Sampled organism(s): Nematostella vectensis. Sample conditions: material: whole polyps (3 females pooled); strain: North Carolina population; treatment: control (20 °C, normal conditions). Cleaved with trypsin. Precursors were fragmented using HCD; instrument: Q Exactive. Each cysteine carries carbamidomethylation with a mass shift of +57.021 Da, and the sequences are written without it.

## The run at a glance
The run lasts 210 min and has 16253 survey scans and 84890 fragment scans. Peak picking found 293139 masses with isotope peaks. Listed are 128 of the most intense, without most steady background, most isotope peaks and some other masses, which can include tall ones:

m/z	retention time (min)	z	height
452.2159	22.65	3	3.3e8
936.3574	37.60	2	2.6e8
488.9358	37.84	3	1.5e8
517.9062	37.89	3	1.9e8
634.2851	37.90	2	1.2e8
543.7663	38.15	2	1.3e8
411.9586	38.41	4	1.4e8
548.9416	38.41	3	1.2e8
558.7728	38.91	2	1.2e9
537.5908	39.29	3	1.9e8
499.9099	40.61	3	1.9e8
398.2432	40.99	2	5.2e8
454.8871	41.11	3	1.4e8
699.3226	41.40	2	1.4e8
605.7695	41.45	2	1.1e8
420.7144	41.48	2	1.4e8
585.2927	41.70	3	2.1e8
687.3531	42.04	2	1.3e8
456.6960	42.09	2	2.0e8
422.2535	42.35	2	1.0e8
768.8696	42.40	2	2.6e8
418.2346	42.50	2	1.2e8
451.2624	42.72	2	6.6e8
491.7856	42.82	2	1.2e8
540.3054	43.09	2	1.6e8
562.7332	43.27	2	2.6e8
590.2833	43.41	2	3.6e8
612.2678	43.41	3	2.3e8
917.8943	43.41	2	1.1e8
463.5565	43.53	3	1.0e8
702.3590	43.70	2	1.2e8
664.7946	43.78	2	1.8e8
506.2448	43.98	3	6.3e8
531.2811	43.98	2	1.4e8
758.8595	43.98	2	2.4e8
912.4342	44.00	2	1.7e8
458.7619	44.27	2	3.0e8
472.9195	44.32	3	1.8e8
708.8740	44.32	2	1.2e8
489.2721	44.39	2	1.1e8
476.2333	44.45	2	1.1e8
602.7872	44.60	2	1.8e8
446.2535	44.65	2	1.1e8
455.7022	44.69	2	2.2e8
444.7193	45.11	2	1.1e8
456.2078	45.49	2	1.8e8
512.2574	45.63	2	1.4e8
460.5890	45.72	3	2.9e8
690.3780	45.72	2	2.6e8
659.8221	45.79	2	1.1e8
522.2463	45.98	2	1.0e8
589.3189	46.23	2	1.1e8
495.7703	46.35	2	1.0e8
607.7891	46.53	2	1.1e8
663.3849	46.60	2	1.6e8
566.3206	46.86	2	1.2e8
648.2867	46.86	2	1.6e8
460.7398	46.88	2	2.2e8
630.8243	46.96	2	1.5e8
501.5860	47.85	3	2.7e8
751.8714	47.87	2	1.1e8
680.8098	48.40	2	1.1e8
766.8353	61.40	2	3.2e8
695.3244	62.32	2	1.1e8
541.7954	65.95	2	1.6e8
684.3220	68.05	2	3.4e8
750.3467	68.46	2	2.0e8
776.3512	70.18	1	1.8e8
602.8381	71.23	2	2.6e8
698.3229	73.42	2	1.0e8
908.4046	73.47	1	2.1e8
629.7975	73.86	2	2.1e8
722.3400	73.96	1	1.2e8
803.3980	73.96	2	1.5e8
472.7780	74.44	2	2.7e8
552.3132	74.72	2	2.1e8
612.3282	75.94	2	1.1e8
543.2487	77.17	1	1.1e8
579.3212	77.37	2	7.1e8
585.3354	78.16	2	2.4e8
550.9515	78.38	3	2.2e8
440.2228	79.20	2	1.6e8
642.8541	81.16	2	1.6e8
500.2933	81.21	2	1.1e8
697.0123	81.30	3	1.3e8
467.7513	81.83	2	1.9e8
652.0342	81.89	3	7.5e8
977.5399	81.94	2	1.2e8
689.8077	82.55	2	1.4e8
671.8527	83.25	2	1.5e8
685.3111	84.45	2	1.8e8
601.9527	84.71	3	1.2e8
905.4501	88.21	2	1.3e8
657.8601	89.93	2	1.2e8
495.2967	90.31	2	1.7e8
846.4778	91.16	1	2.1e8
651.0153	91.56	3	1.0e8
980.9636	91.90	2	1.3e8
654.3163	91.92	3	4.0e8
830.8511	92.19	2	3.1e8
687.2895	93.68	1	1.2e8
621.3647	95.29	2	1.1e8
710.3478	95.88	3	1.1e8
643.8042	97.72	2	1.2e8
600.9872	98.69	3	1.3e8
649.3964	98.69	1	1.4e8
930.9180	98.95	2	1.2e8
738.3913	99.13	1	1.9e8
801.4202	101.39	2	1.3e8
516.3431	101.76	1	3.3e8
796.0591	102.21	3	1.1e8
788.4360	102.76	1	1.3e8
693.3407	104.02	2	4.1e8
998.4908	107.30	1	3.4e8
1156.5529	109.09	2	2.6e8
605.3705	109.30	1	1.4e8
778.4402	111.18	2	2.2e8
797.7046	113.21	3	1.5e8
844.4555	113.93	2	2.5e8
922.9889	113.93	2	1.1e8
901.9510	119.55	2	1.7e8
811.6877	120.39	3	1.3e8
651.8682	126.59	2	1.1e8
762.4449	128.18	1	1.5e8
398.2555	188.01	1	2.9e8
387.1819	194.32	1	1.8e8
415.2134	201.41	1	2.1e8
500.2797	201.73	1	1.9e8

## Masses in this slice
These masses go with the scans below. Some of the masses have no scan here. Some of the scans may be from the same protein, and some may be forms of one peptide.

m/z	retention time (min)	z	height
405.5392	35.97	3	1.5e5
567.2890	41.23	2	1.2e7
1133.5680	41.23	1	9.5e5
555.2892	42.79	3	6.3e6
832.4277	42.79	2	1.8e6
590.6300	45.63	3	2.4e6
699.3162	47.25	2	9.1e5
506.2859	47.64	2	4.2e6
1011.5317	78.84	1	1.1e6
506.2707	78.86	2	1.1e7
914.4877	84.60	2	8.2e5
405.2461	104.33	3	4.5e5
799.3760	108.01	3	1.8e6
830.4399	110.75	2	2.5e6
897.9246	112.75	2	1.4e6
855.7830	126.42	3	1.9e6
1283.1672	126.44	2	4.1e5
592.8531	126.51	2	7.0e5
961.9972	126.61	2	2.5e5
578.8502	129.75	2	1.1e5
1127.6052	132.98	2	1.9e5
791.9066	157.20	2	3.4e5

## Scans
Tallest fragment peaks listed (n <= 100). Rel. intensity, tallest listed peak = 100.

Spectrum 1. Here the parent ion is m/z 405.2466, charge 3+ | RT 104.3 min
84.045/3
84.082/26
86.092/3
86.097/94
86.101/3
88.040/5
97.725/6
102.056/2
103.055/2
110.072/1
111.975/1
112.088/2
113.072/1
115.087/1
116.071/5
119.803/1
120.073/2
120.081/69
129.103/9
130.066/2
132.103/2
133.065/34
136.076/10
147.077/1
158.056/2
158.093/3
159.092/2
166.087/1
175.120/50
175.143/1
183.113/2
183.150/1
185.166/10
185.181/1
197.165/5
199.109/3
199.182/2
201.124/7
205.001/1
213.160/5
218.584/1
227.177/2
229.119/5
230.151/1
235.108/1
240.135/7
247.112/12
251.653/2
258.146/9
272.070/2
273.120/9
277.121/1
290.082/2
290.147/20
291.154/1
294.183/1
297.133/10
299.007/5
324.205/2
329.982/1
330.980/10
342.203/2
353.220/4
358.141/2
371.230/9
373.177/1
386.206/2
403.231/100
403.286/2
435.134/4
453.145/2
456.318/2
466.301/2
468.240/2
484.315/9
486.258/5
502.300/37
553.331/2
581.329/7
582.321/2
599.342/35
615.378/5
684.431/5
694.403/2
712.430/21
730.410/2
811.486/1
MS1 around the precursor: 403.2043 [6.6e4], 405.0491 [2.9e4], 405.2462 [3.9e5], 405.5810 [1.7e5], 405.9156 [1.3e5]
Ranked matches:
1. KEIIDLVLDR (0.50)
2. KELIDLVLDR (0.50)
Annotation for the leading candidate: 175.120 [y1] | 290.147 [y2] | 403.231 [y3] | 502.300 [y4] | 251.653 [y4²⁺] | 730.410 [y6] | 258.146 [b2] | 371.230 [b3] | 484.315 [b4] | 599.342 [b5] | 712.430 [b6] | 158.093 [y1-NH3] | 273.120 [y2-NH3] | 386.206 [y3-NH3] | 240.135 [b2-H2O] | 353.220 [b3-H2O] | 466.301 [b4-H2O] | 581.329 [b5-H2O] | 582.321 [b5-NH3] | 230.151 [a2] | 456.318 [a4] | 684.431 [a6] | 185.166 [int(LV-CO)] | 199.182 [int(II-CO)] | 201.124 [int(ID-CO)] | 213.160 [int(LV)] | 227.177 [int(II)] | 229.119 [int(ID)] | 342.203 [int(IID)] | 84.045 [E-H2O immonium] | 84.082 [K-NH3 immonium] | 86.097 [L/I immonium] | 88.040 [D immonium] | 102.056 [E immonium] | 112.088 [R-NH3 immonium]

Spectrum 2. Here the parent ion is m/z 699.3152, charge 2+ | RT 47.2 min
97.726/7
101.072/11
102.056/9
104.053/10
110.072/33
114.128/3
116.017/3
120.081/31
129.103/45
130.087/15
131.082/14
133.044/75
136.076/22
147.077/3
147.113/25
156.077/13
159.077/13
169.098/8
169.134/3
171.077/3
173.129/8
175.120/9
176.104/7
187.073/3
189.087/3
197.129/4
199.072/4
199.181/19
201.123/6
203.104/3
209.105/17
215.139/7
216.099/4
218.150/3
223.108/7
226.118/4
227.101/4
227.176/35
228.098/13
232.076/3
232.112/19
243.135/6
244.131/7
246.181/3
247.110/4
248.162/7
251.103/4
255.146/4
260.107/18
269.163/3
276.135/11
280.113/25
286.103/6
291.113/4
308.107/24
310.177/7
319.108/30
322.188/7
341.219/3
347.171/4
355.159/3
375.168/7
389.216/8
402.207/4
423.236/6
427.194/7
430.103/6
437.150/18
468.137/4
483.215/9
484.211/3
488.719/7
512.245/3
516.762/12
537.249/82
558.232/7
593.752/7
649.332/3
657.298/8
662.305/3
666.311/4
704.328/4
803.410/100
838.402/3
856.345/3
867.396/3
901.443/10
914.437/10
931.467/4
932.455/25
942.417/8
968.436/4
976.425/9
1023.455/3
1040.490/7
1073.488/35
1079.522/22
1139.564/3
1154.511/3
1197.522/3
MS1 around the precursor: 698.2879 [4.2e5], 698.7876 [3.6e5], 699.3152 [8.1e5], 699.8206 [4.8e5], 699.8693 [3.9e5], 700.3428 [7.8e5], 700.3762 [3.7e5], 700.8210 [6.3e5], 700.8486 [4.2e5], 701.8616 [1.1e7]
Ranked matches:
1. SACFEPSNQMVK (0.99)
Annotation: 147.113 [y1] | 246.181 [y2] | 803.410 [y7] | 402.207 [y7²⁺] | 932.455 [y8] | 1079.522 [y9] | 159.077 [b2] | 319.108 [b3] | 129.103 [y1-H2O] | 130.087 [y1-NH3] | 914.437 [y8-H2O] | 131.082 [a2] | 291.113 [a3] | 427.194 [int(PSNQ)] | 437.150 [int(CFE)] | 558.232 [int(PSNQM)] | 101.072 [Q immonium] | 102.056 [E immonium] | 104.053 [M immonium] | 120.081 [F immonium] | 133.044 [C(cam) immonium]

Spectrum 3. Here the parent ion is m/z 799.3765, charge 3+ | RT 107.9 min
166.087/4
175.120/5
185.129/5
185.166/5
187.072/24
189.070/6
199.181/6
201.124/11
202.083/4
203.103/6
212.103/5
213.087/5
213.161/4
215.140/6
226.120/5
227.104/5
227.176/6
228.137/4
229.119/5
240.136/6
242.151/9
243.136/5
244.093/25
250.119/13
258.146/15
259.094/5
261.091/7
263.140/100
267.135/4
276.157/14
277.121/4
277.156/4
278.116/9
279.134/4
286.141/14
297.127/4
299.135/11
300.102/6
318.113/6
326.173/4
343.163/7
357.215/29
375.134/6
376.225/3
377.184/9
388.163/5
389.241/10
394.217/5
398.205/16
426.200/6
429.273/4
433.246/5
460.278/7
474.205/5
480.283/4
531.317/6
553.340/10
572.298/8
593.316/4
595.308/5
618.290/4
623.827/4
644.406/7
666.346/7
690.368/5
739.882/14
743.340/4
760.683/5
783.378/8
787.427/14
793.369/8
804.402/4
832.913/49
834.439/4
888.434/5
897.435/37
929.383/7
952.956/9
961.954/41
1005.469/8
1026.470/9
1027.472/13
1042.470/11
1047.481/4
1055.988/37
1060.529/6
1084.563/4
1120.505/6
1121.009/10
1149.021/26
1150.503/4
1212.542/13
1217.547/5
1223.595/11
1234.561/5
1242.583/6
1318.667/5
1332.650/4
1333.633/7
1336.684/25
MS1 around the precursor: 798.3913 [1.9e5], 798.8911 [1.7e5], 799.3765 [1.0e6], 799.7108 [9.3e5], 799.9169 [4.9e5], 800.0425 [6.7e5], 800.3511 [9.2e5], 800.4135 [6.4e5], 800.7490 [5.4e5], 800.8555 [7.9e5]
Ranked matches:
1. VGEGMEEGEFSEAREDLAALEK (0.99)
Annotation: 276.157 [y2] | 389.241 [y3] | 460.278 [y4] | 531.317 [y5] | 644.406 [y6] | 666.346 [y12²⁺] | 739.882 [y13²⁺] | 804.402 [y14²⁺] | 832.913 [y15²⁺] | 897.435 [y16²⁺] | 961.954 [y17²⁺] | 1027.472 [y18²⁺] | 1055.988 [y19²⁺] | 1120.505 [y20²⁺] | 1149.021 [y21²⁺] | 286.141 [b3] | 343.163 [b4] | 474.205 [b5] | 888.434 [y16-H2O²⁺] | 952.956 [y17-H2O²⁺] | 1047.481 [y19-NH3²⁺] | 258.146 [a3] | 793.369 [precursor-H2O³⁺] | 244.093 [int(GEG)] | 300.102 [int(EGM-H2O)] | 318.113 [int(EGM)] | 375.134 [int(GEGM)] | 1121.009 [y20²⁺ 13C]

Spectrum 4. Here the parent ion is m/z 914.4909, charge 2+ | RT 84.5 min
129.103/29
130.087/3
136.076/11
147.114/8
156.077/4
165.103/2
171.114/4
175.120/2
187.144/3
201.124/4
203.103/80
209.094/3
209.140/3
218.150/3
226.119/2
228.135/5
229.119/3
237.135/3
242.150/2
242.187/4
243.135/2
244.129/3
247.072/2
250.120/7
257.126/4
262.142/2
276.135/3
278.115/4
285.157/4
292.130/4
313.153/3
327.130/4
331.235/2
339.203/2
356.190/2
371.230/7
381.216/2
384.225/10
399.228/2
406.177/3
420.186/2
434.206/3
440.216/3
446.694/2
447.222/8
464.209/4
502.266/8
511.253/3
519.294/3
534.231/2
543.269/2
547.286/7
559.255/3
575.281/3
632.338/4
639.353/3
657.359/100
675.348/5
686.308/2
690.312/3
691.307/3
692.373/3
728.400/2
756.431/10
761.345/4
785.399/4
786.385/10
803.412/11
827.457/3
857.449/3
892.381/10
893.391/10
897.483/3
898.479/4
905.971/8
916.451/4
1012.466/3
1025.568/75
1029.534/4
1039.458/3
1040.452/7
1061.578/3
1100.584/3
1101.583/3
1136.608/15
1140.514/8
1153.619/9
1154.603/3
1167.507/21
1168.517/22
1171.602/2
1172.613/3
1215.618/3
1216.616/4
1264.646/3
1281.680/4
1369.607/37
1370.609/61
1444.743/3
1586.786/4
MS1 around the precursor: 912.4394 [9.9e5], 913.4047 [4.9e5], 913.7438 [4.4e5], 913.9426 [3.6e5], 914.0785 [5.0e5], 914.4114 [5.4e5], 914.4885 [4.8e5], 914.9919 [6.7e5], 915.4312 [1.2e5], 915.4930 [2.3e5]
Ranked matches:
1. VGINYQQPTAVPGGDLAK (0.99)
Annotation: 147.114 [y1] | 218.150 [y2] | 331.235 [y3] | 657.359 [y7] | 756.431 [y8] | 827.457 [y9] | 1025.568 [y11] | 1153.619 [y12] | 1281.680 [y13] | 1444.743 [y14] | 384.225 [b4] | 547.286 [b5] | 675.348 [b6] | 803.412 [b7] | 1171.602 [b11] | 130.087 [y1-NH3] | 201.124 [y2-NH3] | 543.269 [y6-NH3] | 639.353 [y7-H2O] | 1136.608 [y12-NH3] | 1264.646 [y13-NH3] | 632.338 [y13-H2O²⁺] | 785.399 [b7-H2O] | 786.385 [b7-NH3] | 1154.603 [b11-NH3] | 129.103 [a2] | 242.187 [a3] | 519.294 [a5] | 905.971 [precursor-NH3²⁺] | 171.114 [int(GI)] | 226.119 [int(QP)] | 228.135 [int(IN)] | 229.119 [int(DL)] | 250.120 [int(NY-CO)] | 257.126 [int(QQ)] | 278.115 [int(NY)] | 285.157 [int(GIN)] | 292.130 [int(YQ)] | 327.130 [int(PGGD)] | 420.186 [int(YQQ)] | 440.216 [int(PGGDL)] | 511.253 [int(PGGDLA)] | 534.231 [int(NYQQ)] | 136.076 [Y immonium] | 1172.613 [b11 13C]

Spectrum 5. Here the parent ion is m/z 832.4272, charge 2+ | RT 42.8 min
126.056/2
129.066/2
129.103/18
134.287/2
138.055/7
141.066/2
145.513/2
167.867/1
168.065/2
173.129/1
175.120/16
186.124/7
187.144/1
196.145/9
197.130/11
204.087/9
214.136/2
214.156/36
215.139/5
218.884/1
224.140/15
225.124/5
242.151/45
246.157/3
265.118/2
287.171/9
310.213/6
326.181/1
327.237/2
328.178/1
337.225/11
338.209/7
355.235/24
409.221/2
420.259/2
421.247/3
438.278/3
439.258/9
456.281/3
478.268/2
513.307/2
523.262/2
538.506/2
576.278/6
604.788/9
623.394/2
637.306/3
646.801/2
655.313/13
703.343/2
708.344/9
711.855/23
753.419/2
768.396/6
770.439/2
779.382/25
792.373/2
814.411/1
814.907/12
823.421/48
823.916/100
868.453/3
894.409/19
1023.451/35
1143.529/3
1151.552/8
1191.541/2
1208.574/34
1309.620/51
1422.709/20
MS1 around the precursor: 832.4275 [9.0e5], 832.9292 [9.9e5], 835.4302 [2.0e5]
Ranked matches:
1. QLITGKEDAANNYAR (0.99)
Annotation: 175.120 [y1] | 246.157 [y2] | 409.221 [y3] | 523.262 [y4] | 637.306 [y5] | 708.344 [y6] | 779.382 [y7] | 894.409 [y8] | 1023.451 [y9] | 1151.552 [y10] | 576.278 [y10²⁺] | 1208.574 [y11] | 604.788 [y11²⁺] | 1309.620 [y12] | 655.313 [y12²⁺] | 1422.709 [y13] | 711.855 [y13²⁺] | 768.396 [y14²⁺] | 242.151 [b2] | 355.235 [b3] | 456.281 [b4] | 513.307 [b5] | 770.439 [b7] | 1191.541 [y11-NH3] | 646.801 [y12-NH3²⁺] | 703.343 [y13-NH3²⁺] | 224.140 [b2-H2O] | 225.124 [b2-NH3] | 337.225 [b3-H2O] | 338.209 [b3-NH3] | 439.258 [b4-NH3] | 623.394 [b6-H2O] | 753.419 [b7-NH3] | 214.156 [a2] | 327.237 [a3] | 823.421 [precursor-H2O²⁺] | 823.916 [precursor-NH3²⁺] | 186.124 [int(GK)] | 187.144 [int(IT-CO)] | 197.130 [int(IT-H2O)] | 215.139 [int(IT)] | 287.171 [int(TGK)]

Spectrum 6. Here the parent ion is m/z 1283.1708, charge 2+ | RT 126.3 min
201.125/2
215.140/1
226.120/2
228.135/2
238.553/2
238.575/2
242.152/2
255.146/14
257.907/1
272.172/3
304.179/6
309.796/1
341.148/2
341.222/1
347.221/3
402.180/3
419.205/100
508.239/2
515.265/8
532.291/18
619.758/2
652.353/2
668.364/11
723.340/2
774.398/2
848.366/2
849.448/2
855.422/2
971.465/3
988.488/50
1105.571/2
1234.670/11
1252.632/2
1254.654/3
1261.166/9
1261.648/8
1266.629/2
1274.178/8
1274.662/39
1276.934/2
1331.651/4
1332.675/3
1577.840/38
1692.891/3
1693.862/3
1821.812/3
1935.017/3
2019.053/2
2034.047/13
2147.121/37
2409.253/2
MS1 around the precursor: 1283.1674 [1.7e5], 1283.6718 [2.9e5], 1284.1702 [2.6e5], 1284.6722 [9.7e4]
Ranked matches:
1. RFDGALNVDLTEFQTNLVPYPR (0.90)
Annotation: 272.172 [y2] | 532.291 [y4] | 1234.670 [y10] | 1577.840 [y13] | 1692.891 [y14] | 2019.053 [y17] | 2147.121 [y19] | 2409.253 [y21] | 304.179 [b2] | 419.205 [b3] | 774.398 [b7] | 988.488 [b9] | 1331.651 [b12] | 2034.047 [b18] | 255.146 [y2-NH3] | 515.265 [y4-NH3] | 402.180 [b3-NH3] | 971.465 [b9-NH3] | 1274.178 [precursor-H2O²⁺] | 1274.662 [precursor-NH3²⁺] | 215.140 [int(LT)] | 228.135 [int(LN)] | 242.152 [int(GAL)]

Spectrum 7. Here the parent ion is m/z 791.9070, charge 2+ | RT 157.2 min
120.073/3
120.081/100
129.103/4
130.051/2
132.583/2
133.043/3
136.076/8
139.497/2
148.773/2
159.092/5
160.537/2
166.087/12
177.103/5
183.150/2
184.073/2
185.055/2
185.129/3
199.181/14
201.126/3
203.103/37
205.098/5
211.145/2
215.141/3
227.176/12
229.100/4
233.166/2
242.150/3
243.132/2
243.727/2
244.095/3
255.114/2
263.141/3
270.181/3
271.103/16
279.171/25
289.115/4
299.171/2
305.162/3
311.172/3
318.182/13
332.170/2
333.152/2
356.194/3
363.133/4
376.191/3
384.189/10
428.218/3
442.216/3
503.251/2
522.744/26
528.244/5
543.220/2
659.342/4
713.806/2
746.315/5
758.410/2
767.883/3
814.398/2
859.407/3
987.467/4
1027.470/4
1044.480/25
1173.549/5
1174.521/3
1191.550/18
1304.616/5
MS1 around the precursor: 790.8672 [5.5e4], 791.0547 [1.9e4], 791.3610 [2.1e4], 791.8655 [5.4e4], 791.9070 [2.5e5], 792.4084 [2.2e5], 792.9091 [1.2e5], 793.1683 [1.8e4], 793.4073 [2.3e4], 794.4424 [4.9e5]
Ranked matches:
1. LADQCTGLQGFLIF (0.99)
Annotation: 166.087 [y1] | 279.171 [y2] | 185.129 [b2] | 428.218 [b4] | 746.315 [b7] | 859.407 [b8] | 987.467 [b9] | 1044.480 [b10] | 1191.550 [b11] | 1173.549 [b11-H2O] | 1174.521 [b11-NH3] | 177.103 [int(GF-CO)] | 199.181 [int(LI-CO)] | 205.098 [int(GF)] | 227.176 [int(LI)] | 242.150 [int(LQ)] | 244.095 [int(DQ)] | 299.171 [int(GLQ)] | 318.182 [int(GFL)] | 356.194 [int(GLQG)] | 120.081 [F immonium] | 133.043 [C(cam) immonium]

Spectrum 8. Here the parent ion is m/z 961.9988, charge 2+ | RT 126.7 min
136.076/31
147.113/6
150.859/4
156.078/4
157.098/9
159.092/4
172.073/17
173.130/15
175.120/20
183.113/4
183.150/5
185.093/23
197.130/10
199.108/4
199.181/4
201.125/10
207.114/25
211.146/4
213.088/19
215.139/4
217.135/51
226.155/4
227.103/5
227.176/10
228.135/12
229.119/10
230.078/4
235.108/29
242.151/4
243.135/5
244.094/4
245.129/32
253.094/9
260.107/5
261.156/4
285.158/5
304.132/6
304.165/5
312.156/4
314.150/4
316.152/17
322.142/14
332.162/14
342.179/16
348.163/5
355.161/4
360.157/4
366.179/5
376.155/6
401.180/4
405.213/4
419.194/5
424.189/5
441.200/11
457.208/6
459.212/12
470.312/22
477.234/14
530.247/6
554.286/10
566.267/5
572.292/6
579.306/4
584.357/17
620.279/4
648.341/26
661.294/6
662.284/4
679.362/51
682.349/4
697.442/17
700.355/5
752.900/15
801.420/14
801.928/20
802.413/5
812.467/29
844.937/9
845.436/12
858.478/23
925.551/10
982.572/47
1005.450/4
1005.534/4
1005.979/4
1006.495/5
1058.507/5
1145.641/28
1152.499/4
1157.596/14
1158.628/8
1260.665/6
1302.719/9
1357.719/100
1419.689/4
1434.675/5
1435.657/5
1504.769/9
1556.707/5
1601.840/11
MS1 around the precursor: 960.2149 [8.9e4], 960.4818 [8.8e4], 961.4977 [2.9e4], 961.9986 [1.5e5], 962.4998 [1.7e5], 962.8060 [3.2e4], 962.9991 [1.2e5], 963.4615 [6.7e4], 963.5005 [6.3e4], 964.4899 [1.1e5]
Ranked matches:
1. SFSPFPDYGIDINPVVR (0.90)
Annotation: 175.120 [y1] | 470.312 [y4] | 584.357 [y5] | 697.442 [y6] | 812.467 [y7] | 925.551 [y8] | 982.572 [y9] | 1145.641 [y10] | 1260.665 [y11] | 1357.719 [y12] | 679.362 [y12²⁺] | 1504.769 [y13] | 752.900 [y13²⁺] | 1601.840 [y14] | 801.420 [y14²⁺] | 844.937 [y15²⁺] | 235.108 [b2] | 322.142 [b3] | 419.194 [b4] | 566.267 [b5] | 304.132 [b3-H2O] | 401.180 [b4-H2O] | 1435.657 [b13-H2O] | 207.114 [a2] | 157.098 [int(SP-CO)] | 185.093 [int(SP)] | 197.130 [int(PV)] | 201.125 [int(ID-CO)] | 213.088 [int(PD)] | 217.135 [int(PF-CO)] | 228.135 [int(IN)] | 229.119 [int(ID)] | 245.129 [int(PF)] | 314.150 [int(FSP-H2O)] | 332.162 [int(FSP)] | 360.157 [int(FPD)] | 376.155 [int(PDY)] | 457.208 [int(PFPD)] | 620.279 [int(PFPDY)] | 136.076 [Y immonium] | 801.928 [y14²⁺ 13C] | 845.436 [y15²⁺ 13C]

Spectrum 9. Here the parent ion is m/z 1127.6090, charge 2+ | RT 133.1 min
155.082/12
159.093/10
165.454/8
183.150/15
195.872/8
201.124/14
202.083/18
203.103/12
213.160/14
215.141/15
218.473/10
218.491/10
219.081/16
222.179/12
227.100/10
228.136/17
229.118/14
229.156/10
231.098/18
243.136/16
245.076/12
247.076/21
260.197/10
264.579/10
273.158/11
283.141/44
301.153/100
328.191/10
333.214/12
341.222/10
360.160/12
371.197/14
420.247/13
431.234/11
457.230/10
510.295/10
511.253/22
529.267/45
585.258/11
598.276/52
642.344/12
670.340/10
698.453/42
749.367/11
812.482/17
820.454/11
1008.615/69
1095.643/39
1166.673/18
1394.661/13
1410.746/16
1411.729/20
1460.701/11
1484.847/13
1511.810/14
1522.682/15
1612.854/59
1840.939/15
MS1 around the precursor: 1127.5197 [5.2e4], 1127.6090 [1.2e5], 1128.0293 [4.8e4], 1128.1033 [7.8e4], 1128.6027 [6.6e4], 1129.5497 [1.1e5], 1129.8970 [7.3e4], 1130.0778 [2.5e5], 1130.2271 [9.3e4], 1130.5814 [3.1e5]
Ranked matches:
1. NSVLDITTDEASPVNPIDLIK (0.90)
Annotation: 260.197 [y2] | 698.453 [y6] | 812.482 [y7] | 1008.615 [y9] | 1095.643 [y10] | 1166.673 [y11] | 1410.746 [y13] | 1511.810 [y14] | 1612.854 [y15] | 1840.939 [y17] | 202.083 [b2] | 301.153 [b3] | 529.267 [b5] | 642.344 [b6] | 283.141 [b3-H2O] | 511.253 [b5-H2O] | 273.158 [a3] | 201.124 [int(LD-CO)] | 203.103 [int(TT)] | 213.160 [int(VL)] | 215.141 [int(IT)] | 229.118 [int(LD)] | 245.076 [int(DE)] | 328.191 [int(VLD)]

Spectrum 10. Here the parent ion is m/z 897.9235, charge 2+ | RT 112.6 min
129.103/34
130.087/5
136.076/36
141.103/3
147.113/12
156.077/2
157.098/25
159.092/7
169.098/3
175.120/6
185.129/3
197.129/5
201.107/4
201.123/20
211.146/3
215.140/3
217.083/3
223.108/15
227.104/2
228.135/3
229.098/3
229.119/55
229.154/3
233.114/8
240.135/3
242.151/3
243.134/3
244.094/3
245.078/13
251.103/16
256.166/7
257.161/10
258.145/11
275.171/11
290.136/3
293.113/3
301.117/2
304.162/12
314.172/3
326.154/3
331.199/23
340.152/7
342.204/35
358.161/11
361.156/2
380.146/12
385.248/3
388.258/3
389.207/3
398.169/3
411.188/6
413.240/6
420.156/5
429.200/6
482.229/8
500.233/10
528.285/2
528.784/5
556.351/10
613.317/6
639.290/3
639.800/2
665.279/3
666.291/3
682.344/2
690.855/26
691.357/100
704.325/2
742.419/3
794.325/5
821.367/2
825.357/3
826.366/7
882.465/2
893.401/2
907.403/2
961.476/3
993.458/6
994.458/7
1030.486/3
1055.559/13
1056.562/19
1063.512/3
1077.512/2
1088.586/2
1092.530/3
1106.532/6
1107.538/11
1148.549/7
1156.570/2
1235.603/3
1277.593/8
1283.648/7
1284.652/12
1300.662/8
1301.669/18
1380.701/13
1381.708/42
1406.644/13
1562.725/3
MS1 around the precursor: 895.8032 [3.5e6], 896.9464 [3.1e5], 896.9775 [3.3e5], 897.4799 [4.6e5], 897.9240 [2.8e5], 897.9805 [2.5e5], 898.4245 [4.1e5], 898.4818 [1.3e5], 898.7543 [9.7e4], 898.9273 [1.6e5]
Ranked matches:
1. EDLAALEKDYEEVGVD (0.99)
Annotation: 233.114 [y2] | 290.136 [y3] | 389.207 [y4] | 245.078 [b2] | 358.161 [b3] | 429.200 [b4] | 500.233 [b5] | 613.317 [b6] | 1148.549 [b10] | 1277.593 [b11] | 639.290 [b11²⁺] | 1406.644 [b12] | 1562.725 [b14] | 639.800 [y11-NH3²⁺] | 340.152 [b3-H2O] | 411.188 [b4-H2O] | 482.229 [b5-H2O] | 217.083 [a2] | 136.076 [Y immonium]

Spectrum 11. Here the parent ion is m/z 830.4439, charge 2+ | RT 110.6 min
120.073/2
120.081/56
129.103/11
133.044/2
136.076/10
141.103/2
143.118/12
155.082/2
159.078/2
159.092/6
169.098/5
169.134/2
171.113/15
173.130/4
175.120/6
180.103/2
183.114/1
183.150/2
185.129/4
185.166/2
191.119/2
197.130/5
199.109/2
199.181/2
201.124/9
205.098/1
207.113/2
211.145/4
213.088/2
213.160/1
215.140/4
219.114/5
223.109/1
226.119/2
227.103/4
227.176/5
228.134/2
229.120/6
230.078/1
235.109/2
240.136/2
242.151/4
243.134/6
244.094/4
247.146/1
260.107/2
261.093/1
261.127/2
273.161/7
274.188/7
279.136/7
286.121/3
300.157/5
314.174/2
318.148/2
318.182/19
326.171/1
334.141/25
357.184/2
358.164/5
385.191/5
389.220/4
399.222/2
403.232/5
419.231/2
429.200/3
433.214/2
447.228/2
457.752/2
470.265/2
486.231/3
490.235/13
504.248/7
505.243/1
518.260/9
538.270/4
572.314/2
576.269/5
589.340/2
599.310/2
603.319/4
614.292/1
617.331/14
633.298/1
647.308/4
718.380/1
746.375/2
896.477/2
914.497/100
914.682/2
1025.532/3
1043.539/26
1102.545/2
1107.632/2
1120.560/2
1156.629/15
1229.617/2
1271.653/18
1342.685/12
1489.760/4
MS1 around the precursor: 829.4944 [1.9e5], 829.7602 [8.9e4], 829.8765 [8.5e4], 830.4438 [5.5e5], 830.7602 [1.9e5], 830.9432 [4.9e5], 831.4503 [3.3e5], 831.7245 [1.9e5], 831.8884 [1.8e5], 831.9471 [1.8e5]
Ranked matches:
1. AVFADLEPTVVDEVR (0.90)
Annotation: 175.120 [y1] | 274.188 [y2] | 403.232 [y3] | 518.260 [y4] | 914.497 [y8] | 457.752 [y8²⁺] | 1156.629 [y10] | 1271.653 [y11] | 1342.685 [y12] | 1489.760 [y13] | 171.113 [b2] | 318.182 [b3] | 389.220 [b4] | 504.248 [b5] | 617.331 [b6] | 746.375 [b7] | 1043.539 [b10] | 1025.532 [b10-H2O] | 143.118 [a2] | 589.340 [a6] | 718.380 [a7] | 173.130 [int(TV-CO)] | 183.114 [int(TV-H2O)] | 191.119 [int(FA-CO)] | 199.109 [int(PT)] | 201.124 [int(TV)] | 215.140 [int(LE-CO)] | 219.114 [int(FA)] | 227.103 [int(EP)] | 229.120 [int(DL)] | 243.134 [int(LE)] | 247.146 [int(VF)] | 300.157 [int(ADL)] | 314.174 [int(VVD)] | 334.141 [int(FAD)] | 358.164 [int(DLE)] | 429.200 [int(ADLE)] | 447.228 [int(FADL)] | 120.081 [F immonium]

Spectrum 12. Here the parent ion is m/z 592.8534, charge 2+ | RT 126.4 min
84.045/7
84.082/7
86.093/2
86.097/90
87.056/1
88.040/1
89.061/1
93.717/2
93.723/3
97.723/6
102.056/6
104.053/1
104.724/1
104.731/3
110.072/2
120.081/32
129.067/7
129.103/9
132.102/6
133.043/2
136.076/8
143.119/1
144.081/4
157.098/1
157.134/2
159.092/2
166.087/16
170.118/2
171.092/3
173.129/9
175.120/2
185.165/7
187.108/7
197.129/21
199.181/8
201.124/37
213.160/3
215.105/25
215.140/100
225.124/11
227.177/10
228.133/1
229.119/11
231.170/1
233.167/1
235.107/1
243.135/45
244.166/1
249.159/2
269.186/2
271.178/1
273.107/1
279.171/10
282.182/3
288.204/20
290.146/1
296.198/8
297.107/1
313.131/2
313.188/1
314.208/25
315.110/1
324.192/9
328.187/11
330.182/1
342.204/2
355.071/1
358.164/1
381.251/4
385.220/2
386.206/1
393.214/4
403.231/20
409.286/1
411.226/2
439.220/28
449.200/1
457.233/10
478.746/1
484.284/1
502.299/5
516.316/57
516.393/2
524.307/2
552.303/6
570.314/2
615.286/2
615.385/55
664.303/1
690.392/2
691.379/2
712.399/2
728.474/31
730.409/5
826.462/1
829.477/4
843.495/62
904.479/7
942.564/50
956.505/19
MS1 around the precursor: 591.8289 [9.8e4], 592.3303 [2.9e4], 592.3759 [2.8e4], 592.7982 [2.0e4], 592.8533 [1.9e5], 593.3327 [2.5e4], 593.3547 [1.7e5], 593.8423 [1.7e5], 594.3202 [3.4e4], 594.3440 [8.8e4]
Ranked matches:
1. LEIVDLVLDR (0.99)
Annotation: 175.120 [y1] | 290.146 [y2] | 403.231 [y3] | 502.299 [y4] | 615.385 [y5] | 730.409 [y6] | 829.477 [y7] | 942.564 [y8] | 243.135 [b2] | 570.314 [b5] | 385.220 [y3-H2O] | 386.206 [y3-NH3] | 484.284 [y4-H2O] | 712.399 [y6-H2O] | 225.124 [b2-H2O] | 552.303 [b5-H2O] | 215.140 [a2] | 324.192 [int(EIV-H2O)] | 328.187 [int(IVD)] | 342.204 [int(EIV)] | 457.233 [int(EIVD)] | 84.045 [E-H2O immonium] | 86.097 [L/I immonium] | 88.040 [D immonium] | 102.056 [E immonium]

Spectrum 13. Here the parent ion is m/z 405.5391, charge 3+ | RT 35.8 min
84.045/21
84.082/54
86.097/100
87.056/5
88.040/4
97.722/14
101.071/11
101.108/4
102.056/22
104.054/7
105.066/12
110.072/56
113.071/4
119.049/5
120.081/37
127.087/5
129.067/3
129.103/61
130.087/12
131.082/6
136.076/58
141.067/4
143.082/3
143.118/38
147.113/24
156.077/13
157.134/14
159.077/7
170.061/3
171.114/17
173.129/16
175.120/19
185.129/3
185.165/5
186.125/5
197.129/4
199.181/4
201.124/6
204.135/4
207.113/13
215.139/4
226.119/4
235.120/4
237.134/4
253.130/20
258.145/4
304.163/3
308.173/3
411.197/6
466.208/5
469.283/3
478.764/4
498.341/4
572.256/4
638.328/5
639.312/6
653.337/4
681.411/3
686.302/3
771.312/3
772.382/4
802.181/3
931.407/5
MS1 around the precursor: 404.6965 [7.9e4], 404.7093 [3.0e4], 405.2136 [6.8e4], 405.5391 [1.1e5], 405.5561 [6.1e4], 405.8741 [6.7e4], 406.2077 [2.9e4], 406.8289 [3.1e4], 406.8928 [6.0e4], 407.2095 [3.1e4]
Ranked matches:
1. VALSGTNMHER (0.60)
2. something else (0.40)
Annotation: 175.120 [y1] | 304.163 [y2] | 572.256 [y4] | 686.302 [y5] | 931.407 [y8] | 466.208 [y8²⁺] | 171.114 [b2] | 143.118 [a2] | 258.145 [int(LSG)] | 84.045 [E-H2O immonium] | 86.097 [L/I immonium] | 87.056 [N immonium] | 102.056 [E immonium] | 104.054 [M immonium] | 110.072 [H immonium]

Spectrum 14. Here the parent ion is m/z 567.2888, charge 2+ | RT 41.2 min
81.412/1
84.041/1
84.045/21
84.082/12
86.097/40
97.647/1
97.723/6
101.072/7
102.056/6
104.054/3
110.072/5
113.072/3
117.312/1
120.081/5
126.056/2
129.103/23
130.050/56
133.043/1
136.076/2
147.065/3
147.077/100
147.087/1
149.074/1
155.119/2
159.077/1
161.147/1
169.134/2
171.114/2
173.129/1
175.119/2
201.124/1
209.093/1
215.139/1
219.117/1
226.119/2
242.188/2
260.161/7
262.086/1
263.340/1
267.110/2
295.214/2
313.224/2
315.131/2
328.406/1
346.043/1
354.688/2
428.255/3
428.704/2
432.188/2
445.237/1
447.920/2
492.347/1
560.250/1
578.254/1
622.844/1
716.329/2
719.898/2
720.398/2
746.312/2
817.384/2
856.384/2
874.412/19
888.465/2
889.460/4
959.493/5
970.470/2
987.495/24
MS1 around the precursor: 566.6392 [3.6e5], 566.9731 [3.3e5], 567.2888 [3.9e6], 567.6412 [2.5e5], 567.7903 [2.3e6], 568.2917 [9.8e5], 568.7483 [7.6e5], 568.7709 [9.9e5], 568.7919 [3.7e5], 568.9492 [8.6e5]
Ranked matches:
1. KLADQCTGLQ (0.99)
Annotation: 147.077 [y1] | 260.161 [y2] | 578.254 [y5] | 242.188 [b2] | 313.224 [b3] | 428.255 [b4] | 716.329 [b6] | 817.384 [b7] | 874.412 [b8] | 987.495 [b9] | 130.050 [y1-NH3] | 560.250 [y5-H2O] | 295.214 [b3-H2O] | 856.384 [b8-H2O] | 428.704 [b8-H2O²⁺] | 970.470 [b9-NH3] | 159.077 [int(TG)] | 171.114 [int(GL)] | 262.086 [int(CT)] | 315.131 [int(ADQ)] | 84.045 [Q-NH3 immonium] | 84.082 [K-NH3 immonium] | 86.097 [L/I immonium] | 101.072 [Q immonium] | 133.043 [C(cam) immonium]

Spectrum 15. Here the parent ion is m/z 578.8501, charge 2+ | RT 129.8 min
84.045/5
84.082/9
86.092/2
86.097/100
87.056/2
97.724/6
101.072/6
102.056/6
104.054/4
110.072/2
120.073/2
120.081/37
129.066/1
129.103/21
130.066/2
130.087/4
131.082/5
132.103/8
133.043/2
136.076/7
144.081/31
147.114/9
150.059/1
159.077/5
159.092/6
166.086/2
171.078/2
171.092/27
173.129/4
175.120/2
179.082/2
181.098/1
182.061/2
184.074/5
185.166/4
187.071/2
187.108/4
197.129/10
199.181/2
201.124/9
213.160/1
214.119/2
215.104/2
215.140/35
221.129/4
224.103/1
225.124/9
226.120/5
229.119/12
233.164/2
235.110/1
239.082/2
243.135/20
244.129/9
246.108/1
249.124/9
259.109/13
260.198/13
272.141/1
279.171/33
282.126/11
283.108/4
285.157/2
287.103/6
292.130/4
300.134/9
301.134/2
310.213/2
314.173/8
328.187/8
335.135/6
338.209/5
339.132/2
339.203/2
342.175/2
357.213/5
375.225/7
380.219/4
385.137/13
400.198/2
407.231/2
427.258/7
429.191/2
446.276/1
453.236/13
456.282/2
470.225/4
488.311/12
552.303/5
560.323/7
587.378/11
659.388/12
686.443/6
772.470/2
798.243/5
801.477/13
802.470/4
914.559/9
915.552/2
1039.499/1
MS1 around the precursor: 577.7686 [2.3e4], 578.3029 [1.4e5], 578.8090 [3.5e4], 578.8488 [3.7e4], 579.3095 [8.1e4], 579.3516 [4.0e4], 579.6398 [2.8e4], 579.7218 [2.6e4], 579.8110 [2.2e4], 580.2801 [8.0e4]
Ranked matches:
1. ELIDVVLDKI (0.99)
Annotation: 132.103 [y1] | 260.198 [y2] | 375.225 [y3] | 488.311 [y4] | 587.378 [y5] | 686.443 [y6] | 801.477 [y7] | 914.559 [y8] | 243.135 [b2] | 357.213 [y3-H2O] | 225.124 [b2-H2O] | 338.209 [b3-H2O] | 453.236 [b4-H2O] | 552.303 [b5-H2O] | 102.056 [a1] | 215.140 [a2] | 314.173 [int(DVV)] | 328.187 [int(IDV)] | 427.258 [int(IDVV)] | 456.282 [int(VLDK)] | 84.045 [E-H2O immonium] | 84.082 [K-NH3 immonium] | 86.097 [L/I immonium]

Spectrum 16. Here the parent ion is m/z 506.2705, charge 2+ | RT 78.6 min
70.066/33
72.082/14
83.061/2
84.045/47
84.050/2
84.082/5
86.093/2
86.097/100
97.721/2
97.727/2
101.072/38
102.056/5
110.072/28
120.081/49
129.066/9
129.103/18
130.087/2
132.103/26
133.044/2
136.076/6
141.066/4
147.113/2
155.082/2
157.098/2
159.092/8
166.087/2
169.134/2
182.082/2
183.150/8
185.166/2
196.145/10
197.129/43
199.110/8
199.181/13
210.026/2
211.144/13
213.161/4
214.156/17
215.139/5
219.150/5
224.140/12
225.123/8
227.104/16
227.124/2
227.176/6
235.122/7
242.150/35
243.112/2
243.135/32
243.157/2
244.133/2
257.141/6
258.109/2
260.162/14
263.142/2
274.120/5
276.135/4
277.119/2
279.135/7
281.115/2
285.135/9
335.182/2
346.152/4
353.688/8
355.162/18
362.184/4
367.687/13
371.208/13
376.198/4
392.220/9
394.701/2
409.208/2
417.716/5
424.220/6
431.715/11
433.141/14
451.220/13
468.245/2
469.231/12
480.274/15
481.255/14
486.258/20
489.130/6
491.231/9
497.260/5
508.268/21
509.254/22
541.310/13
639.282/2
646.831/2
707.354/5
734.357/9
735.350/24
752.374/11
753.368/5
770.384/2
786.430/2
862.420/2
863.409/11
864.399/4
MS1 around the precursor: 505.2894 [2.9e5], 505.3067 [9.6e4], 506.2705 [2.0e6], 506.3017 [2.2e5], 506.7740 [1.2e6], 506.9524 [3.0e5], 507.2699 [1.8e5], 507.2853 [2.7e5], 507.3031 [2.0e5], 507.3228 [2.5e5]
Ranked matches:
1. QLFHPEQL (0.90)
Annotation: 132.103 [y1] | 260.162 [y2] | 486.258 [y4] | 770.384 [y6] | 242.150 [b2] | 752.374 [b6] | 243.135 [y2-NH3] | 468.245 [y4-H2O] | 469.231 [y4-NH3] | 224.140 [b2-H2O] | 225.123 [b2-NH3] | 371.208 [b3-H2O] | 508.268 [b4-H2O] | 509.254 [b4-NH3] | 734.357 [b6-H2O] | 735.350 [b6-NH3] | 367.687 [b6-H2O²⁺] | 862.420 [b7-H2O] | 863.409 [b7-NH3] | 431.715 [b7-H2O²⁺] | 101.072 [a1] | 214.156 [a2] | 497.260 [precursor-H2O²⁺] | 199.110 [int(PE-CO)] | 227.104 [int(PE)] | 257.141 [int(FH-CO)] | 258.109 [int(EQ)] | 285.135 [int(FH)] | 355.162 [int(PEQ)] | 70.066 [P immonium] | 84.045 [E-H2O immonium] | 86.097 [L/I immonium] | 102.056 [E immonium] | 110.072 [H immonium] | 120.081 [F immonium]

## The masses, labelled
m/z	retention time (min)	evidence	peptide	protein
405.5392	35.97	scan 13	VALSGTNMHER (uncertain)	AAA+ ATPase domain-containing protein (A7RN22), if the peptide is right
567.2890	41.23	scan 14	KLADQCTGLQ	Tubulin alpha chain (A7RUT0)
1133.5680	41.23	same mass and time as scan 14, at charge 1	KLADQCTGLQ	Tubulin alpha chain (A7RUT0)
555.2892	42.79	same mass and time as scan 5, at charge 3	QLITGKEDAANNYAR	Tubulin alpha chain (A7RUT0)
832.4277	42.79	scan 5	QLITGKEDAANNYAR	Tubulin alpha chain (A7RUT0)
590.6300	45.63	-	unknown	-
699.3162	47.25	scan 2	SACFEPSNQMVK	a variant or close relative of Tubulin alpha chain (A7RUT0)
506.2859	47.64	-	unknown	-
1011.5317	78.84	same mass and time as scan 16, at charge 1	QLFHPEQL	Tubulin alpha chain (A7RUT0)
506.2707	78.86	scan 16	QLFHPEQL	Tubulin alpha chain (A7RUT0)
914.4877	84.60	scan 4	VGINYQQPTAVPGGDLAK	a variant or close relative of Tubulin alpha chain (A7RUT0)
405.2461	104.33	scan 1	KEIIDLVLDR (I or L uncertain)	Tubulin alpha chain (A7RUT0)
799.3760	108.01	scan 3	VGEGMEEGEFSEAREDLAALEK	Tubulin alpha chain (A7RUT0)
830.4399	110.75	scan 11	AVFADLEPTVVDEVR	a variant or close relative of Tubulin alpha chain (A7RUT0)
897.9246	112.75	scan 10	EDLAALEKDYEEVGVD	Tubulin alpha chain (A7RUT0)
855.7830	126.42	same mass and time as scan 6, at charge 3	RFDGALNVDLTEFQTNLVPYPR	Tubulin alpha chain (A7RUT0)
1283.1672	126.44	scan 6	RFDGALNVDLTEFQTNLVPYPR	Tubulin alpha chain (A7RUT0)
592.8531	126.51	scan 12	LEIVDLVLDR	a variant or close relative of Tubulin alpha chain (A7RUT0)
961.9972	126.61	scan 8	SFSPFPDYGIDINPVVR	AAA+ ATPase domain-containing protein (A7RN22)
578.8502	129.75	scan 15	ELIDVVLDKI	a variant or close relative of Tubulin alpha chain (A7RUT0)
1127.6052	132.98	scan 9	NSVLDITTDEASPVNPIDLIK	AAA+ ATPase domain-containing protein (A7RN22)
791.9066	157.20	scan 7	LADQCTGLQGFLIF	Tubulin alpha chain (A7RUT0)

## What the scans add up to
- Scans 1, 2, 3, 4, 5, 6, 7, 10, 11, 12, 14, 15 and 16: 13 peptides of Tubulin alpha chain (NEMVEDRAFT_v1g182198, A7RUT0) or of its close relatives.
- Scans 8 and 9: 2 peptides of AAA+ ATPase domain-containing protein (NEMVEDRAFT_v1g239505, A7RN22). These scans cover residues 3433-3453 and 4584-4600 of its 5624 residues. Scan 13 may belong here too.